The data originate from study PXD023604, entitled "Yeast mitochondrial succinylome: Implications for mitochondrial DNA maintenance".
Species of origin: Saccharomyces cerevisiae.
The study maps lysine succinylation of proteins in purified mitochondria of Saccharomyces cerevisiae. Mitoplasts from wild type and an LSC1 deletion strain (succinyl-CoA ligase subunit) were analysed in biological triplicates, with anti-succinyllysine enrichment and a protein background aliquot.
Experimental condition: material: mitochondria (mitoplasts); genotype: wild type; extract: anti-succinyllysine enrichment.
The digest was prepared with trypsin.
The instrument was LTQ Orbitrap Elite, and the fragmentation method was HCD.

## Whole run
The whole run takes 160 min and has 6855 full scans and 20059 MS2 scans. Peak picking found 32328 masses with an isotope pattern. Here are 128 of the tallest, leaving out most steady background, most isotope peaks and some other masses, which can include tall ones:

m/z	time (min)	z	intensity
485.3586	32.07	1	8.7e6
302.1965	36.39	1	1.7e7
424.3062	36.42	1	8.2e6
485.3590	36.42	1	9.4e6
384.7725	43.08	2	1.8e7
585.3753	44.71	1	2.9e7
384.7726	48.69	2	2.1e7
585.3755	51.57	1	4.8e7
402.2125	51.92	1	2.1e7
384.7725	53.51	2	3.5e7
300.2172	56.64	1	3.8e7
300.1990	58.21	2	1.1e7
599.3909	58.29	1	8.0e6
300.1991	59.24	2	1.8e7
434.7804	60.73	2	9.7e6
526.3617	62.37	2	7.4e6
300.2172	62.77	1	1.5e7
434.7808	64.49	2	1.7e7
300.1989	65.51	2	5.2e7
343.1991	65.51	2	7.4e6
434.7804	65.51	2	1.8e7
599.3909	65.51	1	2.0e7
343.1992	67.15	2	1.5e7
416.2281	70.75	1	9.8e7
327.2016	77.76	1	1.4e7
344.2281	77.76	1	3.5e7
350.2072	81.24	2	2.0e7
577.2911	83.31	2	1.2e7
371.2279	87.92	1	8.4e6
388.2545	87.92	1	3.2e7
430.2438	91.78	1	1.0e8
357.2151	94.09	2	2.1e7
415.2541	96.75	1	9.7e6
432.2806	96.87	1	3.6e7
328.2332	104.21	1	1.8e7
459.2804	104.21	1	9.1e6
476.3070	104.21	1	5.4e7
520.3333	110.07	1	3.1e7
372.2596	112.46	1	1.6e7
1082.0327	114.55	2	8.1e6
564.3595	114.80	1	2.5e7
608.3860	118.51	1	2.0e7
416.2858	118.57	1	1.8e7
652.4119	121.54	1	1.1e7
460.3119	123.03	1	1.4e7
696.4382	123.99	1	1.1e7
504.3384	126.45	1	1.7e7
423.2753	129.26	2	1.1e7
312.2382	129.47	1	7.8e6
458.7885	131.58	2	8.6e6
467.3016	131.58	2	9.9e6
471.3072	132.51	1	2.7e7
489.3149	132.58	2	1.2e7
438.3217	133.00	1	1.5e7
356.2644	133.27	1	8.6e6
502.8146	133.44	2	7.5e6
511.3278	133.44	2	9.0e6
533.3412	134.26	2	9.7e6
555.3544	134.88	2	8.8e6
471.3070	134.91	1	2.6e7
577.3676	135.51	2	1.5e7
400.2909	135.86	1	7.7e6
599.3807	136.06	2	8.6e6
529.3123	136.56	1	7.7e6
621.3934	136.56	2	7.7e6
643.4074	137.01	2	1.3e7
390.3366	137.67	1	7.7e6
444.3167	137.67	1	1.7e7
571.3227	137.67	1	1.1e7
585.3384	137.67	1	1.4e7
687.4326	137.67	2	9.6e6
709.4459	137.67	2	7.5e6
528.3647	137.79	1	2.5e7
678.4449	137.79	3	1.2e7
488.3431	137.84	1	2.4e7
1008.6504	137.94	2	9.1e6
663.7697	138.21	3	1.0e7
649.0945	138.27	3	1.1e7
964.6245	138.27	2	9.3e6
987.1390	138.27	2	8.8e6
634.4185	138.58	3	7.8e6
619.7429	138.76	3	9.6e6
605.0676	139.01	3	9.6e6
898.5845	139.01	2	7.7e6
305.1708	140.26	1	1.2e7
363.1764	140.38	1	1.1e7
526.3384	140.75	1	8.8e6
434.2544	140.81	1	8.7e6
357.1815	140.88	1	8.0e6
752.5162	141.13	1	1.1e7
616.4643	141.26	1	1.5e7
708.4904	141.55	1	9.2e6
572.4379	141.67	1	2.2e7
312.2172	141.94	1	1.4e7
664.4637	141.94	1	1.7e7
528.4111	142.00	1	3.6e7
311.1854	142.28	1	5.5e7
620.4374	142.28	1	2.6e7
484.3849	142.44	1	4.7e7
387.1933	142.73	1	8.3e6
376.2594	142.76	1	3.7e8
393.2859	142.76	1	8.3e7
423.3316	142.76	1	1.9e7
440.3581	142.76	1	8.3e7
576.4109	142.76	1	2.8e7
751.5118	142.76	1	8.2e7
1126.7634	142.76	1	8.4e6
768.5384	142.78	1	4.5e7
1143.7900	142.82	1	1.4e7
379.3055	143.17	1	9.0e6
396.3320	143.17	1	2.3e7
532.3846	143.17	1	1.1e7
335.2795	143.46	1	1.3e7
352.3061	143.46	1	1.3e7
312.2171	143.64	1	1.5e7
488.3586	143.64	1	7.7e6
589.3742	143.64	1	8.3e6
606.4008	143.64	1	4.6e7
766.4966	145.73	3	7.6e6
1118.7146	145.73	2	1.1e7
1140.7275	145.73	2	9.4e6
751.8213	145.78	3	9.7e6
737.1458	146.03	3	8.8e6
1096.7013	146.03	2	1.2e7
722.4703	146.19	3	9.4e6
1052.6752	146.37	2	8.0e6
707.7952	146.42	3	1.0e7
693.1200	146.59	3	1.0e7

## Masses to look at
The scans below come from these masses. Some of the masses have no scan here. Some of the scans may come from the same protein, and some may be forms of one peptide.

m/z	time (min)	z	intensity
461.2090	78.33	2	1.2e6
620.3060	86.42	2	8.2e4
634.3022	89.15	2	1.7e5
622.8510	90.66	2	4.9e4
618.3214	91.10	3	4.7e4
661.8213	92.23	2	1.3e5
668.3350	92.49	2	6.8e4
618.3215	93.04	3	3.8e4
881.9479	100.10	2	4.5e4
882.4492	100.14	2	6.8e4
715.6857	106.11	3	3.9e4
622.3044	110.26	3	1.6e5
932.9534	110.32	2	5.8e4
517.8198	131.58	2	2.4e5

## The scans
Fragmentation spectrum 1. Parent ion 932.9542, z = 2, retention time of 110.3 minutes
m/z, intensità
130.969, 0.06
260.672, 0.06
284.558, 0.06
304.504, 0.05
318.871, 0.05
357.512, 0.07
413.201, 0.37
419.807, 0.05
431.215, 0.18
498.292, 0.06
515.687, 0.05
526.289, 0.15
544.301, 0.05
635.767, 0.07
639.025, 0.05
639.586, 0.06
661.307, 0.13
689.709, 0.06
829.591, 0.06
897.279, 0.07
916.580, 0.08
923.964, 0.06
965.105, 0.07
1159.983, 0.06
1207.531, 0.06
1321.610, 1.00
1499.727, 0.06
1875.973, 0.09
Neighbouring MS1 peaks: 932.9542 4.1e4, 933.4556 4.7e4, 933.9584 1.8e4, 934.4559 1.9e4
Sequence: ESITIPADFDYTHK[Succinyl]K (weak, 55%) / ESITIPADFDYTHKK[Succinyl] (very weak, 5%)
Protein: Elongation factor G, mitochondrial (MEF1, P25039), if the peptide is right
Identified fragments (first sequence):
mz,ion
1321.610,y10
413.201,b4-H2O
431.215,b4
526.289,b5-H2O
661.307,y10++
923.964,parent-H2O++
1207.531,y9-NH3
544.301,b5

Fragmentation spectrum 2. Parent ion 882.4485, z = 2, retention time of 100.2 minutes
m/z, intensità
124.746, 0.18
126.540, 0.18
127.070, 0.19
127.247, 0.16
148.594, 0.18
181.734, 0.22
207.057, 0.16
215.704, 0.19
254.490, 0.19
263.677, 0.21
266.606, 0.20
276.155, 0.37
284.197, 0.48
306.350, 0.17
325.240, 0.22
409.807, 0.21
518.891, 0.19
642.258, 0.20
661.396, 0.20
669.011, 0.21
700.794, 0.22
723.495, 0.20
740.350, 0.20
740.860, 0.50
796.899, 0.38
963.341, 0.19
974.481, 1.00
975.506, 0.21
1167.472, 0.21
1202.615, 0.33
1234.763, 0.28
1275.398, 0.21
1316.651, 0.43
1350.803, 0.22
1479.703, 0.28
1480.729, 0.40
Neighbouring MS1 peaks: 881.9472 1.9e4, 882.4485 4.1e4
Sequence: VAIYNK[Succinyl]GDNGEIIEK as its M+1 isotope (weak, 40%)
Protein: Elongation factor G, mitochondrial (MEF1, P25039), if the peptide is right
Identified fragments:
mz,ion
974.481,y9
284.197,b3
1316.651,y11
796.899,y13++
276.155,y2
1479.703,y12
740.350,y12++

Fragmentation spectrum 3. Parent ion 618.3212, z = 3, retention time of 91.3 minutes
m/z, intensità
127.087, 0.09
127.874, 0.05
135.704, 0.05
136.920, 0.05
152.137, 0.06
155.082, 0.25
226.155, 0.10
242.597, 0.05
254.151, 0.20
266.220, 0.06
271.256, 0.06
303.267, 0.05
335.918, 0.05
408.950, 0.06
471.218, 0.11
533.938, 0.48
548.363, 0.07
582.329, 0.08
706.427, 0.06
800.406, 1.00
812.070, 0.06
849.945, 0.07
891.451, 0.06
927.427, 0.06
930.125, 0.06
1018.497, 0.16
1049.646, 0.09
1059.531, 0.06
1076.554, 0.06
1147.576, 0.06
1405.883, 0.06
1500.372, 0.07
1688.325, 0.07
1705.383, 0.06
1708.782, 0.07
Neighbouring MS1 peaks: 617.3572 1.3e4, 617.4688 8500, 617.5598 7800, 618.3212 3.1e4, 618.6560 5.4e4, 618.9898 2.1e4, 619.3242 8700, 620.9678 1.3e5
Sequence: GPVPENLKPLM[Oxidation]EEK[Succinyl]R (weak, 60%)
Protein: Elongation factor G, mitochondrial (MEF1, P25039), if the peptide is right
Identified fragments:
mz,ion
800.406,y12++
533.938,y12+++
155.082,b2
254.151,b3
1018.497,y7
226.155,a3
127.087,a2
582.329,internal-PENLK
849.945,y13++

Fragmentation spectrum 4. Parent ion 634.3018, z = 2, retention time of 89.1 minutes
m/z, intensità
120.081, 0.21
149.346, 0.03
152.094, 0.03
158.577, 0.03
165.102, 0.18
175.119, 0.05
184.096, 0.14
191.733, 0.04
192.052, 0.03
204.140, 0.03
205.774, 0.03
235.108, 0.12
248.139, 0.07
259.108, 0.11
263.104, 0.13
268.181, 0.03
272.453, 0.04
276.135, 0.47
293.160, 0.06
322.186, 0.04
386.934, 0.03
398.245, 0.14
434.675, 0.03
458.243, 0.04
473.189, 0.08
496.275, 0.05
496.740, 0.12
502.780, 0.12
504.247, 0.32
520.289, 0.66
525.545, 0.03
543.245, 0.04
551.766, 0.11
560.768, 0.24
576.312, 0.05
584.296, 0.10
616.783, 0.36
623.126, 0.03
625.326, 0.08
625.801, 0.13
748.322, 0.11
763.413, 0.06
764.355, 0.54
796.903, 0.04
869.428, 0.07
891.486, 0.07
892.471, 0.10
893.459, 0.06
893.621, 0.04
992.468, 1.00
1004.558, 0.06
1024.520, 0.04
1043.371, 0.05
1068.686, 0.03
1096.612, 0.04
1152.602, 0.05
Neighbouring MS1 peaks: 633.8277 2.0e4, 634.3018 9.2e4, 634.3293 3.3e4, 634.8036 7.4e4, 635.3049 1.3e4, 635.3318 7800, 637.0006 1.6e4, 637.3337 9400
Sequence: FQK[Succinyl]EDPTFR (very strong, 99%)
Protein: Elongation factor G, mitochondrial (MEF1, P25039)
Identified fragments:
mz,ion
992.468,y7
520.289,y4
764.355,y6
276.135,b2
504.247,b3
560.768,y8++
120.081,imm F
496.740,y7++
551.766,y8-H2O++
748.322,b5
259.108,b2-NH3
473.189,internal-K[Succinyl]ED
248.139,a2
175.119,y1
322.186,y2

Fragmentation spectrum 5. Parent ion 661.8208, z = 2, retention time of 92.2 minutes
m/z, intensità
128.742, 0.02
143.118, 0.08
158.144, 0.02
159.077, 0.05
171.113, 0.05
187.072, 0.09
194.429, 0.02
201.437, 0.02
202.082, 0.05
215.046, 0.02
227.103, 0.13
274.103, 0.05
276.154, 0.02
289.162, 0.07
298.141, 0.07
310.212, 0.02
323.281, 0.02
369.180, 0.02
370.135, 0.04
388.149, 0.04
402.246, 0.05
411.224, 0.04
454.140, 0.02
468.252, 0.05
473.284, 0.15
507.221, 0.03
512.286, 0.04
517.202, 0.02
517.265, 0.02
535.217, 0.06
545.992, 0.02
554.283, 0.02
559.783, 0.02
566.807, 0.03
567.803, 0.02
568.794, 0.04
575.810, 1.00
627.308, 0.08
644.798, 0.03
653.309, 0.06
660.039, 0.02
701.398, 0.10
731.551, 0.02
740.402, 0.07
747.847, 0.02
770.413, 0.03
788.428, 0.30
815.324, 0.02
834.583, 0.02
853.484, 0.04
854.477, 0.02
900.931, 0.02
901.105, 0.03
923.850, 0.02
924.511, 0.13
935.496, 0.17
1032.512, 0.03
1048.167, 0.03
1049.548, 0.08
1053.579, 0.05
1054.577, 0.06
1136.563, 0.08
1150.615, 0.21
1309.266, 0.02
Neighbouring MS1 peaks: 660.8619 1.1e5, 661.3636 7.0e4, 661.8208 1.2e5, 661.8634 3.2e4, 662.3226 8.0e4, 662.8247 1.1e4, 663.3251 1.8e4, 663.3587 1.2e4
Sequence: DASNFSK[Succinyl]ALNR (very strong, 99%)
Protein: Elongation factor G, mitochondrial (MEF1, P25039)
Identified fragments:
mz,ion
788.428,y6
935.496,y7
473.284,y4
701.398,y5
187.072,b2
1136.563,y9
1049.548,y8
289.162,y2
535.217,b5
653.309,parent-NH3++
402.246,y3
468.252,y7++
274.103,b3
159.077,a2
388.149,b4
370.135,b4-H2O
568.794,y9++
1032.512,y8-NH3
507.221,a5
770.413,y6-H2O
517.202,b5-H2O
559.783,y9-H2O++

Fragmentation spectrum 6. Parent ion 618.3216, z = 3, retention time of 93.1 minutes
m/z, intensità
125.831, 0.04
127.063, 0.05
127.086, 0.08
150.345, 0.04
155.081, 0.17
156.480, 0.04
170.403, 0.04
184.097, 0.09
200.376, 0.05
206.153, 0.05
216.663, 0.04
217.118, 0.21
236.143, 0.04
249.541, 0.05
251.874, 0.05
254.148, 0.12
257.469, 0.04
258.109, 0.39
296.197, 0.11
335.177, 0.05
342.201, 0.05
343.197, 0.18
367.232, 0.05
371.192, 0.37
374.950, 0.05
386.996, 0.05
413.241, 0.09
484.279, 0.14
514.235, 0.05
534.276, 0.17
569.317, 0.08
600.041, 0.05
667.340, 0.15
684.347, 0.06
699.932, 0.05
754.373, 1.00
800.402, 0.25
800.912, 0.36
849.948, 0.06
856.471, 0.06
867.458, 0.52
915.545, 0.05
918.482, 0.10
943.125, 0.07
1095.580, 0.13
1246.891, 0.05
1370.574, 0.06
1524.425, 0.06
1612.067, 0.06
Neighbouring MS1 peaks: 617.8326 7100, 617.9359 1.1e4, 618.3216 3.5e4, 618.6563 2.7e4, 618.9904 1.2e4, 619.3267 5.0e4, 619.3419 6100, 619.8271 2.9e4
Sequence: GPVPENLK[Succinyl]PLM[Oxidation]EEKR (weak, 40%) / GPVPENLKPLM[Oxidation]EEK[Succinyl]R (very weak, 20%)
Protein: Elongation factor G, mitochondrial (MEF1, P25039), if the peptide is right
Identified fragments (first sequence):
mz,ion
800.402,y12++
155.081,b2
254.148,b3
918.482,y7
127.086,a2
849.948,y13++
236.143,b3-H2O

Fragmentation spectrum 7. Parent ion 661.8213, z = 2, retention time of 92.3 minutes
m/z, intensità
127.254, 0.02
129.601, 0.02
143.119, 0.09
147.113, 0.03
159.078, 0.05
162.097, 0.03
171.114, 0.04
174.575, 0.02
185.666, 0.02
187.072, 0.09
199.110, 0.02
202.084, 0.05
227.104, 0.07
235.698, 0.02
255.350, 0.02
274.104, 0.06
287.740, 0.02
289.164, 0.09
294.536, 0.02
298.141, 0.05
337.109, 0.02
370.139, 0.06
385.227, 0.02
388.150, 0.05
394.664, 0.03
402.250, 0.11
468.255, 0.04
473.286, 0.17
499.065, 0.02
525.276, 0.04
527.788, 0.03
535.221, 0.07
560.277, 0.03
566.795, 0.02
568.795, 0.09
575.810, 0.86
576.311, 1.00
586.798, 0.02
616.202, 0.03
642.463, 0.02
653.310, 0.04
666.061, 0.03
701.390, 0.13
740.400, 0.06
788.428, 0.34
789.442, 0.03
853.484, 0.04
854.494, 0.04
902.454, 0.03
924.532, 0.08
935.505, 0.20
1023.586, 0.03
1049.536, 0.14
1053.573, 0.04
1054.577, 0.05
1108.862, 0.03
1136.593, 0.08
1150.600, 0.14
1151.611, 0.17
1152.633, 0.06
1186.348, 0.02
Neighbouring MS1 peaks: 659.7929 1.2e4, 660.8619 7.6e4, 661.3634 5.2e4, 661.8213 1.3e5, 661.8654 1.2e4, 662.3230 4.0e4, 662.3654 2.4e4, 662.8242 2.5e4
Same precursor as scan 5 and at about the same time. Shared peaks include scan 5's y3, y4, y5, y6, y7, y7++, y8 and y9++.
Sequence: DASNFSK[Succinyl]ALNR (very strong, 99%)
Protein: Elongation factor G, mitochondrial (MEF1, P25039)
Identified fragments:
mz,ion
788.428,y6
935.505,y7
473.286,y4
1049.536,y8
701.390,y5
402.250,y3
289.164,y2
187.072,b2
568.795,y9++
1136.593,y9
535.221,b5
370.139,b4-H2O
274.104,b3
159.078,a2
388.150,b4
468.255,y7++
653.310,parent-NH3++
525.276,y8++
560.277,y9-NH3++
385.227,y3-NH3

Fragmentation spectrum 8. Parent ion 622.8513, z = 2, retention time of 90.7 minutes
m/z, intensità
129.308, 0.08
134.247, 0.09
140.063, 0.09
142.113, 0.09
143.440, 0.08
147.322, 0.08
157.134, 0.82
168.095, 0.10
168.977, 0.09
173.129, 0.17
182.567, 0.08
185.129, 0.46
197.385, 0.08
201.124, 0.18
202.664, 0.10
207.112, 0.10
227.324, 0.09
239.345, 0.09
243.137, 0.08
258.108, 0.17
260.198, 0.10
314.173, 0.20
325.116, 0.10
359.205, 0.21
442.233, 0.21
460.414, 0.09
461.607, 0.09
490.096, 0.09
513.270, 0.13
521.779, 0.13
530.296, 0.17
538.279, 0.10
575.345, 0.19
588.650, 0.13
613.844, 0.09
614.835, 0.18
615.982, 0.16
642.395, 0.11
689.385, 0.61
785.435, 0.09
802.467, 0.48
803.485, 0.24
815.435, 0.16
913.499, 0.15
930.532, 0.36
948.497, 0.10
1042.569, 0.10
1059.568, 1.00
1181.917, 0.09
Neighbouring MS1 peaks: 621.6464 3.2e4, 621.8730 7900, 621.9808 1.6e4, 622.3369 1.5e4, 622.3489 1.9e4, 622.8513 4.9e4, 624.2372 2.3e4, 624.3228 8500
Sequence: AIEQLNSK[Succinyl]LK as its M+1 isotope (moderate, 75%) / AIEQLNSKLK[Succinyl] as its M+1 isotope (very weak, 15%)
Protein: Elongation factor G, mitochondrial (MEF1, P25039)
Identified fragments (first sequence):
mz,ion
1059.568,y8
157.134,a2
689.385,y5
802.467,y6
185.129,b2
930.532,y7
442.233,b4
314.173,b3
575.345,y4
258.108,internal-EQ
530.296,y8++
913.499,y7-NH3
521.779,y8-NH3++
260.198,y2
785.435,y6-NH3
613.844,parent-NH3++
243.137,internal-IE

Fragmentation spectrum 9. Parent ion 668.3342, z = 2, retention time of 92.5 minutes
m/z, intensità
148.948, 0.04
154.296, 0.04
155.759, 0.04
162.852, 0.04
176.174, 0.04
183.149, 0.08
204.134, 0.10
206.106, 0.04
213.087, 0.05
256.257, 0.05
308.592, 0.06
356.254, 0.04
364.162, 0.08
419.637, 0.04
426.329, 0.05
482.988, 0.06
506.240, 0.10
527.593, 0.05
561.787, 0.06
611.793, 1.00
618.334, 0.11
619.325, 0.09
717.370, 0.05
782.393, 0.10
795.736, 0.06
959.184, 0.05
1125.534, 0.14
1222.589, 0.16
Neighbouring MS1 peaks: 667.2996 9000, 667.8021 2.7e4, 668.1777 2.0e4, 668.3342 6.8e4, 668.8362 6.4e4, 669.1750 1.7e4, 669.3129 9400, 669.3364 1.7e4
Sequence: IPDK[Succinyl]YLAAC[Carbamidomethyl]GK (very strong, 99%)
Protein: Elongation factor G, mitochondrial (MEF1, P25039)
Identified fragments:
mz,ion
611.793,y10++
1222.589,y10
1125.534,y9
782.393,y7
204.134,y2
506.240,y5
619.325,y6
183.149,a2
364.162,y3
213.087,internal-PD

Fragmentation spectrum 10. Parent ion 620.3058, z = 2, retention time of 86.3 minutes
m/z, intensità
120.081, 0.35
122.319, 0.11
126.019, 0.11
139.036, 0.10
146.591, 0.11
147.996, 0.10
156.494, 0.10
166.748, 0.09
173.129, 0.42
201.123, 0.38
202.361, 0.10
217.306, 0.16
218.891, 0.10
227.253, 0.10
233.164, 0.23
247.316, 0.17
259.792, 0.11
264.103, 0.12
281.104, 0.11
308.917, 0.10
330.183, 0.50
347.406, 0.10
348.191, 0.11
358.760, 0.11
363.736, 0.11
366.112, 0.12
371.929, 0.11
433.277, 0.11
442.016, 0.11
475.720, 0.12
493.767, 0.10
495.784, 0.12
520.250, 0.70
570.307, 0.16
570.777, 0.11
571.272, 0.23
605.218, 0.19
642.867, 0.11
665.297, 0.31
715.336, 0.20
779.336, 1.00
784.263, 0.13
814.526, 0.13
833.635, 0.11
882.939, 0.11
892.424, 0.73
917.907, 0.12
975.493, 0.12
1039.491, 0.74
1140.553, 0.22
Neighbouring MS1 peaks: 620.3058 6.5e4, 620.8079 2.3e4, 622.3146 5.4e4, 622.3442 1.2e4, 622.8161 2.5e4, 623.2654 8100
Sequence: VTFINK[Succinyl]M[Oxidation]DR (very strong, 99%)
Protein: Elongation factor G, mitochondrial (MEF1, P25039)
Identified fragments:
mz,ion
779.336,y5
1039.491,y7
892.424,y6
520.250,y7++
330.183,b3-H2O
173.129,a2
201.123,b2
120.081,imm F
665.297,y4
1140.553,y8
715.336,y5-CH4SO
975.493,y7-CH4SO
348.191,b3
570.777,y8++

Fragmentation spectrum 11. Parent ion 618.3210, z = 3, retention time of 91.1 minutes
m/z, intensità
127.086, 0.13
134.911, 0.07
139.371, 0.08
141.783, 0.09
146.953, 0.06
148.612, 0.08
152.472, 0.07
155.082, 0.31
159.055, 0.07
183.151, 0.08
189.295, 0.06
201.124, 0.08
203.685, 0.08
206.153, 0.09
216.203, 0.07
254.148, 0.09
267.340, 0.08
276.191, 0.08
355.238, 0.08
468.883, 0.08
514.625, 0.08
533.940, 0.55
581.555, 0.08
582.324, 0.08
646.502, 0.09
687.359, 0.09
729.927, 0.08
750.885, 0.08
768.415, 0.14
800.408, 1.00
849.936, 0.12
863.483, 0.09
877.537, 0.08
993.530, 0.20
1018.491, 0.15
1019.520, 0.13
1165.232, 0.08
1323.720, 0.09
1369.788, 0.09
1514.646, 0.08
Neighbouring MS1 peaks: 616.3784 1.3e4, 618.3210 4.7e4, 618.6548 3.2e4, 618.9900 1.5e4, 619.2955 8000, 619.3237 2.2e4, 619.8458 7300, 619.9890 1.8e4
Sequence: GPVPENLKPLM[Oxidation]EEK[Succinyl]R (strong, 90%)
Protein: Elongation factor G, mitochondrial (MEF1, P25039)
Identified fragments:
mz,ion
800.408,y12++
533.940,y12+++
155.082,b2
1018.491,y7
127.086,a2
849.936,y13++
687.359,y10++
254.148,b3
582.324,internal-PENLK

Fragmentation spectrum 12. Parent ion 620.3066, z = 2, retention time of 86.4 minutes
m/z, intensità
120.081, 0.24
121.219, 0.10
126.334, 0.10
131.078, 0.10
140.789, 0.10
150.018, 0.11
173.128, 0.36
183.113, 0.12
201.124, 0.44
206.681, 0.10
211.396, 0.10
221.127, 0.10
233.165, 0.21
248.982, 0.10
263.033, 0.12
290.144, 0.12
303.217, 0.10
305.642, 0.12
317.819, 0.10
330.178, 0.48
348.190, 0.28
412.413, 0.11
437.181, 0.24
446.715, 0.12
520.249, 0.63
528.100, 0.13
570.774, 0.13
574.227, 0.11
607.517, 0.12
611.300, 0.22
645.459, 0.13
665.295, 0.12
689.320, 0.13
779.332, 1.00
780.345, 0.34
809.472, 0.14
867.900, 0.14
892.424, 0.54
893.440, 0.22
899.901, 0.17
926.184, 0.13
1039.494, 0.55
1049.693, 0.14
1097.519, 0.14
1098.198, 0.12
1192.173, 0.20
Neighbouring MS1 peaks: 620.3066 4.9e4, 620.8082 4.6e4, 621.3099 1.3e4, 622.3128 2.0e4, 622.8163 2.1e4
Same precursor as scan 10 and at about the same time. Shared peaks include that scan's b2, b3, y4, y5, y6, y7, y7++ and y8++.
Sequence: VTFINK[Succinyl]M[Oxidation]DR (very strong, 99%)
Protein: Elongation factor G, mitochondrial (MEF1, P25039)
Identified fragments:
mz,ion
779.332,y5
520.249,y7++
1039.494,y7
892.424,y6
330.178,b3-H2O
201.124,b2
173.128,a2
348.190,b3
120.081,imm F
437.181,y3
611.300,parent-H2O++
570.774,y8++
290.144,y2
446.715,y6++
183.113,b2-H2O
665.295,y4

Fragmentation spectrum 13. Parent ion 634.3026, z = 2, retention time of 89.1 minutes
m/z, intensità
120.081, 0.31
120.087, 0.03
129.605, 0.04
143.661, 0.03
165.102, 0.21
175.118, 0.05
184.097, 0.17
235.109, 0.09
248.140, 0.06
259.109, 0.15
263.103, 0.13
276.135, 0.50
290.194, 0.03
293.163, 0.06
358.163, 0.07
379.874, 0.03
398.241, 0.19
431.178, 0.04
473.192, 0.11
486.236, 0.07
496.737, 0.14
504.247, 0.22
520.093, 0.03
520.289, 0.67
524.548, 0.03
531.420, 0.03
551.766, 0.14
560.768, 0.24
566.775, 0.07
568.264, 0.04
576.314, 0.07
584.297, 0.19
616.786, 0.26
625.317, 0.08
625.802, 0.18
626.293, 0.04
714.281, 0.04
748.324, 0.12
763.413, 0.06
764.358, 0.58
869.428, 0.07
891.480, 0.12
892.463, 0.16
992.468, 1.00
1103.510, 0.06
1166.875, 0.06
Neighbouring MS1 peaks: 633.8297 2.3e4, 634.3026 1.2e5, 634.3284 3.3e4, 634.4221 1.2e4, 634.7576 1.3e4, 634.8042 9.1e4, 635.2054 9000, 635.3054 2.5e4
Same precursor as scan 4 and at about the same time. The peaks in common include that scan's b3, b5, y1, y4, y6, y7, y7++ and y8++.
Sequence: FQK[Succinyl]EDPTFR (very strong, 99%)
Protein: Elongation factor G, mitochondrial (MEF1, P25039)
Identified fragments:
mz,ion
992.468,y7
520.289,y4
764.358,y6
276.135,b2
120.081,imm F
560.768,y8++
504.247,b3
259.109,b2-NH3
496.737,y7++
551.766,y8-H2O++
748.324,b5
358.163,internal-K[Succinyl]E
486.236,b3-H2O
1103.510,y8-NH3
248.140,a2
175.118,y1

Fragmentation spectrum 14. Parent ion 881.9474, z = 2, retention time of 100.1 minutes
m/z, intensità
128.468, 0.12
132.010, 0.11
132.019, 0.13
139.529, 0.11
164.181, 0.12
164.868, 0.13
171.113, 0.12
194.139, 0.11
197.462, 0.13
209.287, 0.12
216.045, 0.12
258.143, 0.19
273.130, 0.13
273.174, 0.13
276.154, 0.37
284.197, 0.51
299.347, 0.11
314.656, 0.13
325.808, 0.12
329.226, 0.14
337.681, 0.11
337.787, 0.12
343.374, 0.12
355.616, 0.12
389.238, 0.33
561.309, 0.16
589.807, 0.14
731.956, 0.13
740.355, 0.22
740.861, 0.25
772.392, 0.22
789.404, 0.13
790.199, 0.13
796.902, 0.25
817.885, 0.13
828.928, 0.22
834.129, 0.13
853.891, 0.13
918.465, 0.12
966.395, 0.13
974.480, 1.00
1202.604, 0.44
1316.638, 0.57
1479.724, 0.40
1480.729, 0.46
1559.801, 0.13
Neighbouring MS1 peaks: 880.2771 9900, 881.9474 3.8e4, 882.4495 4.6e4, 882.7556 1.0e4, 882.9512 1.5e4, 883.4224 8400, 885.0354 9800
Sequence: VAIYNK[Succinyl]GDNGEIIEK (very strong, 99%)
Protein: Elongation factor G, mitochondrial (MEF1, P25039)
Identified fragments:
mz,ion
974.480,y9
1316.638,y11
284.197,b3
1480.729,y12 isotope
1202.604,y10
1479.724,y12
276.154,y2
389.238,y3
740.861,y12++ isotope
796.902,y13++
740.355,y12++
772.392,b6-NH3
258.143,y2-H2O
561.309,b5
789.404,b6
171.113,b2

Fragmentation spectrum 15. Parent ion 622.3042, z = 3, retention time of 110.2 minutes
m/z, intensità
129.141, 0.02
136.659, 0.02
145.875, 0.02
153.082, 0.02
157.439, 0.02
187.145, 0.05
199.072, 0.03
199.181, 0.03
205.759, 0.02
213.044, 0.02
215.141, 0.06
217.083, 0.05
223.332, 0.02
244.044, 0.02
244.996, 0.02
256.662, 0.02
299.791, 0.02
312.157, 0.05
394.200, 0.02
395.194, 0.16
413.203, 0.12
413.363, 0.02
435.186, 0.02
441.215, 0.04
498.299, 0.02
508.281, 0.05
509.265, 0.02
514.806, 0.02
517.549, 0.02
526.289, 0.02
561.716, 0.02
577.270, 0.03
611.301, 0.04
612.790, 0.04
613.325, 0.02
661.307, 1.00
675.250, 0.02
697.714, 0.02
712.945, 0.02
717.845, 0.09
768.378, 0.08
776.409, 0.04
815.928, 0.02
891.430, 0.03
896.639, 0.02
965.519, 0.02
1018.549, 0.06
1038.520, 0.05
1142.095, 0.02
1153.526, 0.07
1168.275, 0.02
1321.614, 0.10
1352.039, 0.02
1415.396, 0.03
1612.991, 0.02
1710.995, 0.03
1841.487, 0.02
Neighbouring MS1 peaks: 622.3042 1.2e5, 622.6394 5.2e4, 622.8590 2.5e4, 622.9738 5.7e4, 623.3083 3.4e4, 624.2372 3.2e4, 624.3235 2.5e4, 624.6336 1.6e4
Sequence: ESITIPADFDYTHK[Succinyl]K (moderate, 80%) / ESITIPADFDYTHKK[Succinyl] (very weak, 15%)
Protein: Elongation factor G, mitochondrial (MEF1, P25039)
Identified fragments (first sequence):
mz,ion
661.307,y10++
413.203,b4-H2O
1321.614,y10
717.845,y11++
768.378,y12++
1153.526,y8
215.141,internal-IT
217.083,b2
312.157,b3-H2O
187.145,internal-IT-CO
776.409,y5
612.790,y9++
199.072,b2-H2O
577.270,y8++
891.430,y6
815.928,y13-H2O++
613.325,y4
526.289,b5-H2O

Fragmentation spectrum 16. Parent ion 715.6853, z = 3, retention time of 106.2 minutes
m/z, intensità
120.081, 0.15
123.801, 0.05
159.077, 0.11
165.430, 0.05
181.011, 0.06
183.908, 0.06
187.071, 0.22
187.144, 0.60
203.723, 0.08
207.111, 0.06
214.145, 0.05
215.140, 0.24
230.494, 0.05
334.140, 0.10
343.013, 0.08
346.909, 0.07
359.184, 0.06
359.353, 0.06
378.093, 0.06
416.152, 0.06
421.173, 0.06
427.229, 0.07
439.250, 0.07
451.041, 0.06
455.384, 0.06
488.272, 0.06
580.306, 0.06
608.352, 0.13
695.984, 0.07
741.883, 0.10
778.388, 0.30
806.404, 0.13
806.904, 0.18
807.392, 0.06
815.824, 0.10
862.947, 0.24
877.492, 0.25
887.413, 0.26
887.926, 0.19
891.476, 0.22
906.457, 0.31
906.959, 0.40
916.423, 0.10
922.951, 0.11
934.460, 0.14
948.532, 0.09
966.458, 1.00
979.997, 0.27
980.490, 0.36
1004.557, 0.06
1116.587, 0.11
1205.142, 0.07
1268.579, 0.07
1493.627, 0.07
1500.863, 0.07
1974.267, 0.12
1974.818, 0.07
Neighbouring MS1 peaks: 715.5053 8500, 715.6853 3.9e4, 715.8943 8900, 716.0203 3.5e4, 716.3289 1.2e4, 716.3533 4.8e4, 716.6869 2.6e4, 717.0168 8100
Sequence: GEFSLEFSHYAPTAPHVQK (strong, 90%)
Protein: Elongation factor G, mitochondrial (MEF1, P25039)
Identified fragments:
mz,ion
906.959,y16++ isotope
906.457,y16++
979.997,y17++
877.492,y8
862.947,y15++
187.071,b2
806.904,y14++ isotope
120.081,imm F
806.404,y14++
608.352,y5
159.077,a2
334.140,b3
741.883,y13++
948.532,y9
1268.579,b11
439.250,y8++
421.173,b4

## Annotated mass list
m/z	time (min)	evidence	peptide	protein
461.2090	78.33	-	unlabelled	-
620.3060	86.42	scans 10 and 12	VTFINK[Succinyl]M[Oxidation]DR	MEF1
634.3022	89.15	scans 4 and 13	FQK[Succinyl]EDPTFR	MEF1
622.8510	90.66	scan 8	AIEQLNSK[Succinyl]LK as its M+1 isotope (site uncertain)	MEF1
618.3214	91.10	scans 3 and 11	GPVPENLKPLM[Oxidation]EEK[Succinyl]R	MEF1
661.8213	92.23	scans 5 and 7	DASNFSK[Succinyl]ALNR	MEF1
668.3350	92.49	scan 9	IPDK[Succinyl]YLAAC[Carbamidomethyl]GK	MEF1
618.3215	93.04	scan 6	GPVPENLK[Succinyl]PLM[Oxidation]EEKR (only a guess)	MEF1, if the peptide is right
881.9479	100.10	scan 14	VAIYNK[Succinyl]GDNGEIIEK	MEF1
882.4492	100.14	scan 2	VAIYNK[Succinyl]GDNGEIIEK as its M+1 isotope (only a guess)	MEF1, if the peptide is right
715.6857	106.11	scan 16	GEFSLEFSHYAPTAPHVQK	MEF1
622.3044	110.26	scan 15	ESITIPADFDYTHK[Succinyl]K (site uncertain)	MEF1
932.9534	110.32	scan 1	ESITIPADFDYTHK[Succinyl]K (uncertain)	MEF1, if the peptide is right
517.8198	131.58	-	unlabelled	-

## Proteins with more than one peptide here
- Scans 4, 5, 7, 8, 9, 10, 11, 12, 13, 14, 15 and 16: 9 peptides of Elongation factor G, mitochondrial (MEF1, P25039). These scans cover residues 198-206, 214-223, 249-278, 482-501, 547-561, 597-607 and 730-748 of its 761 residues. Scans 1, 2, 3 and 6 may belong here too.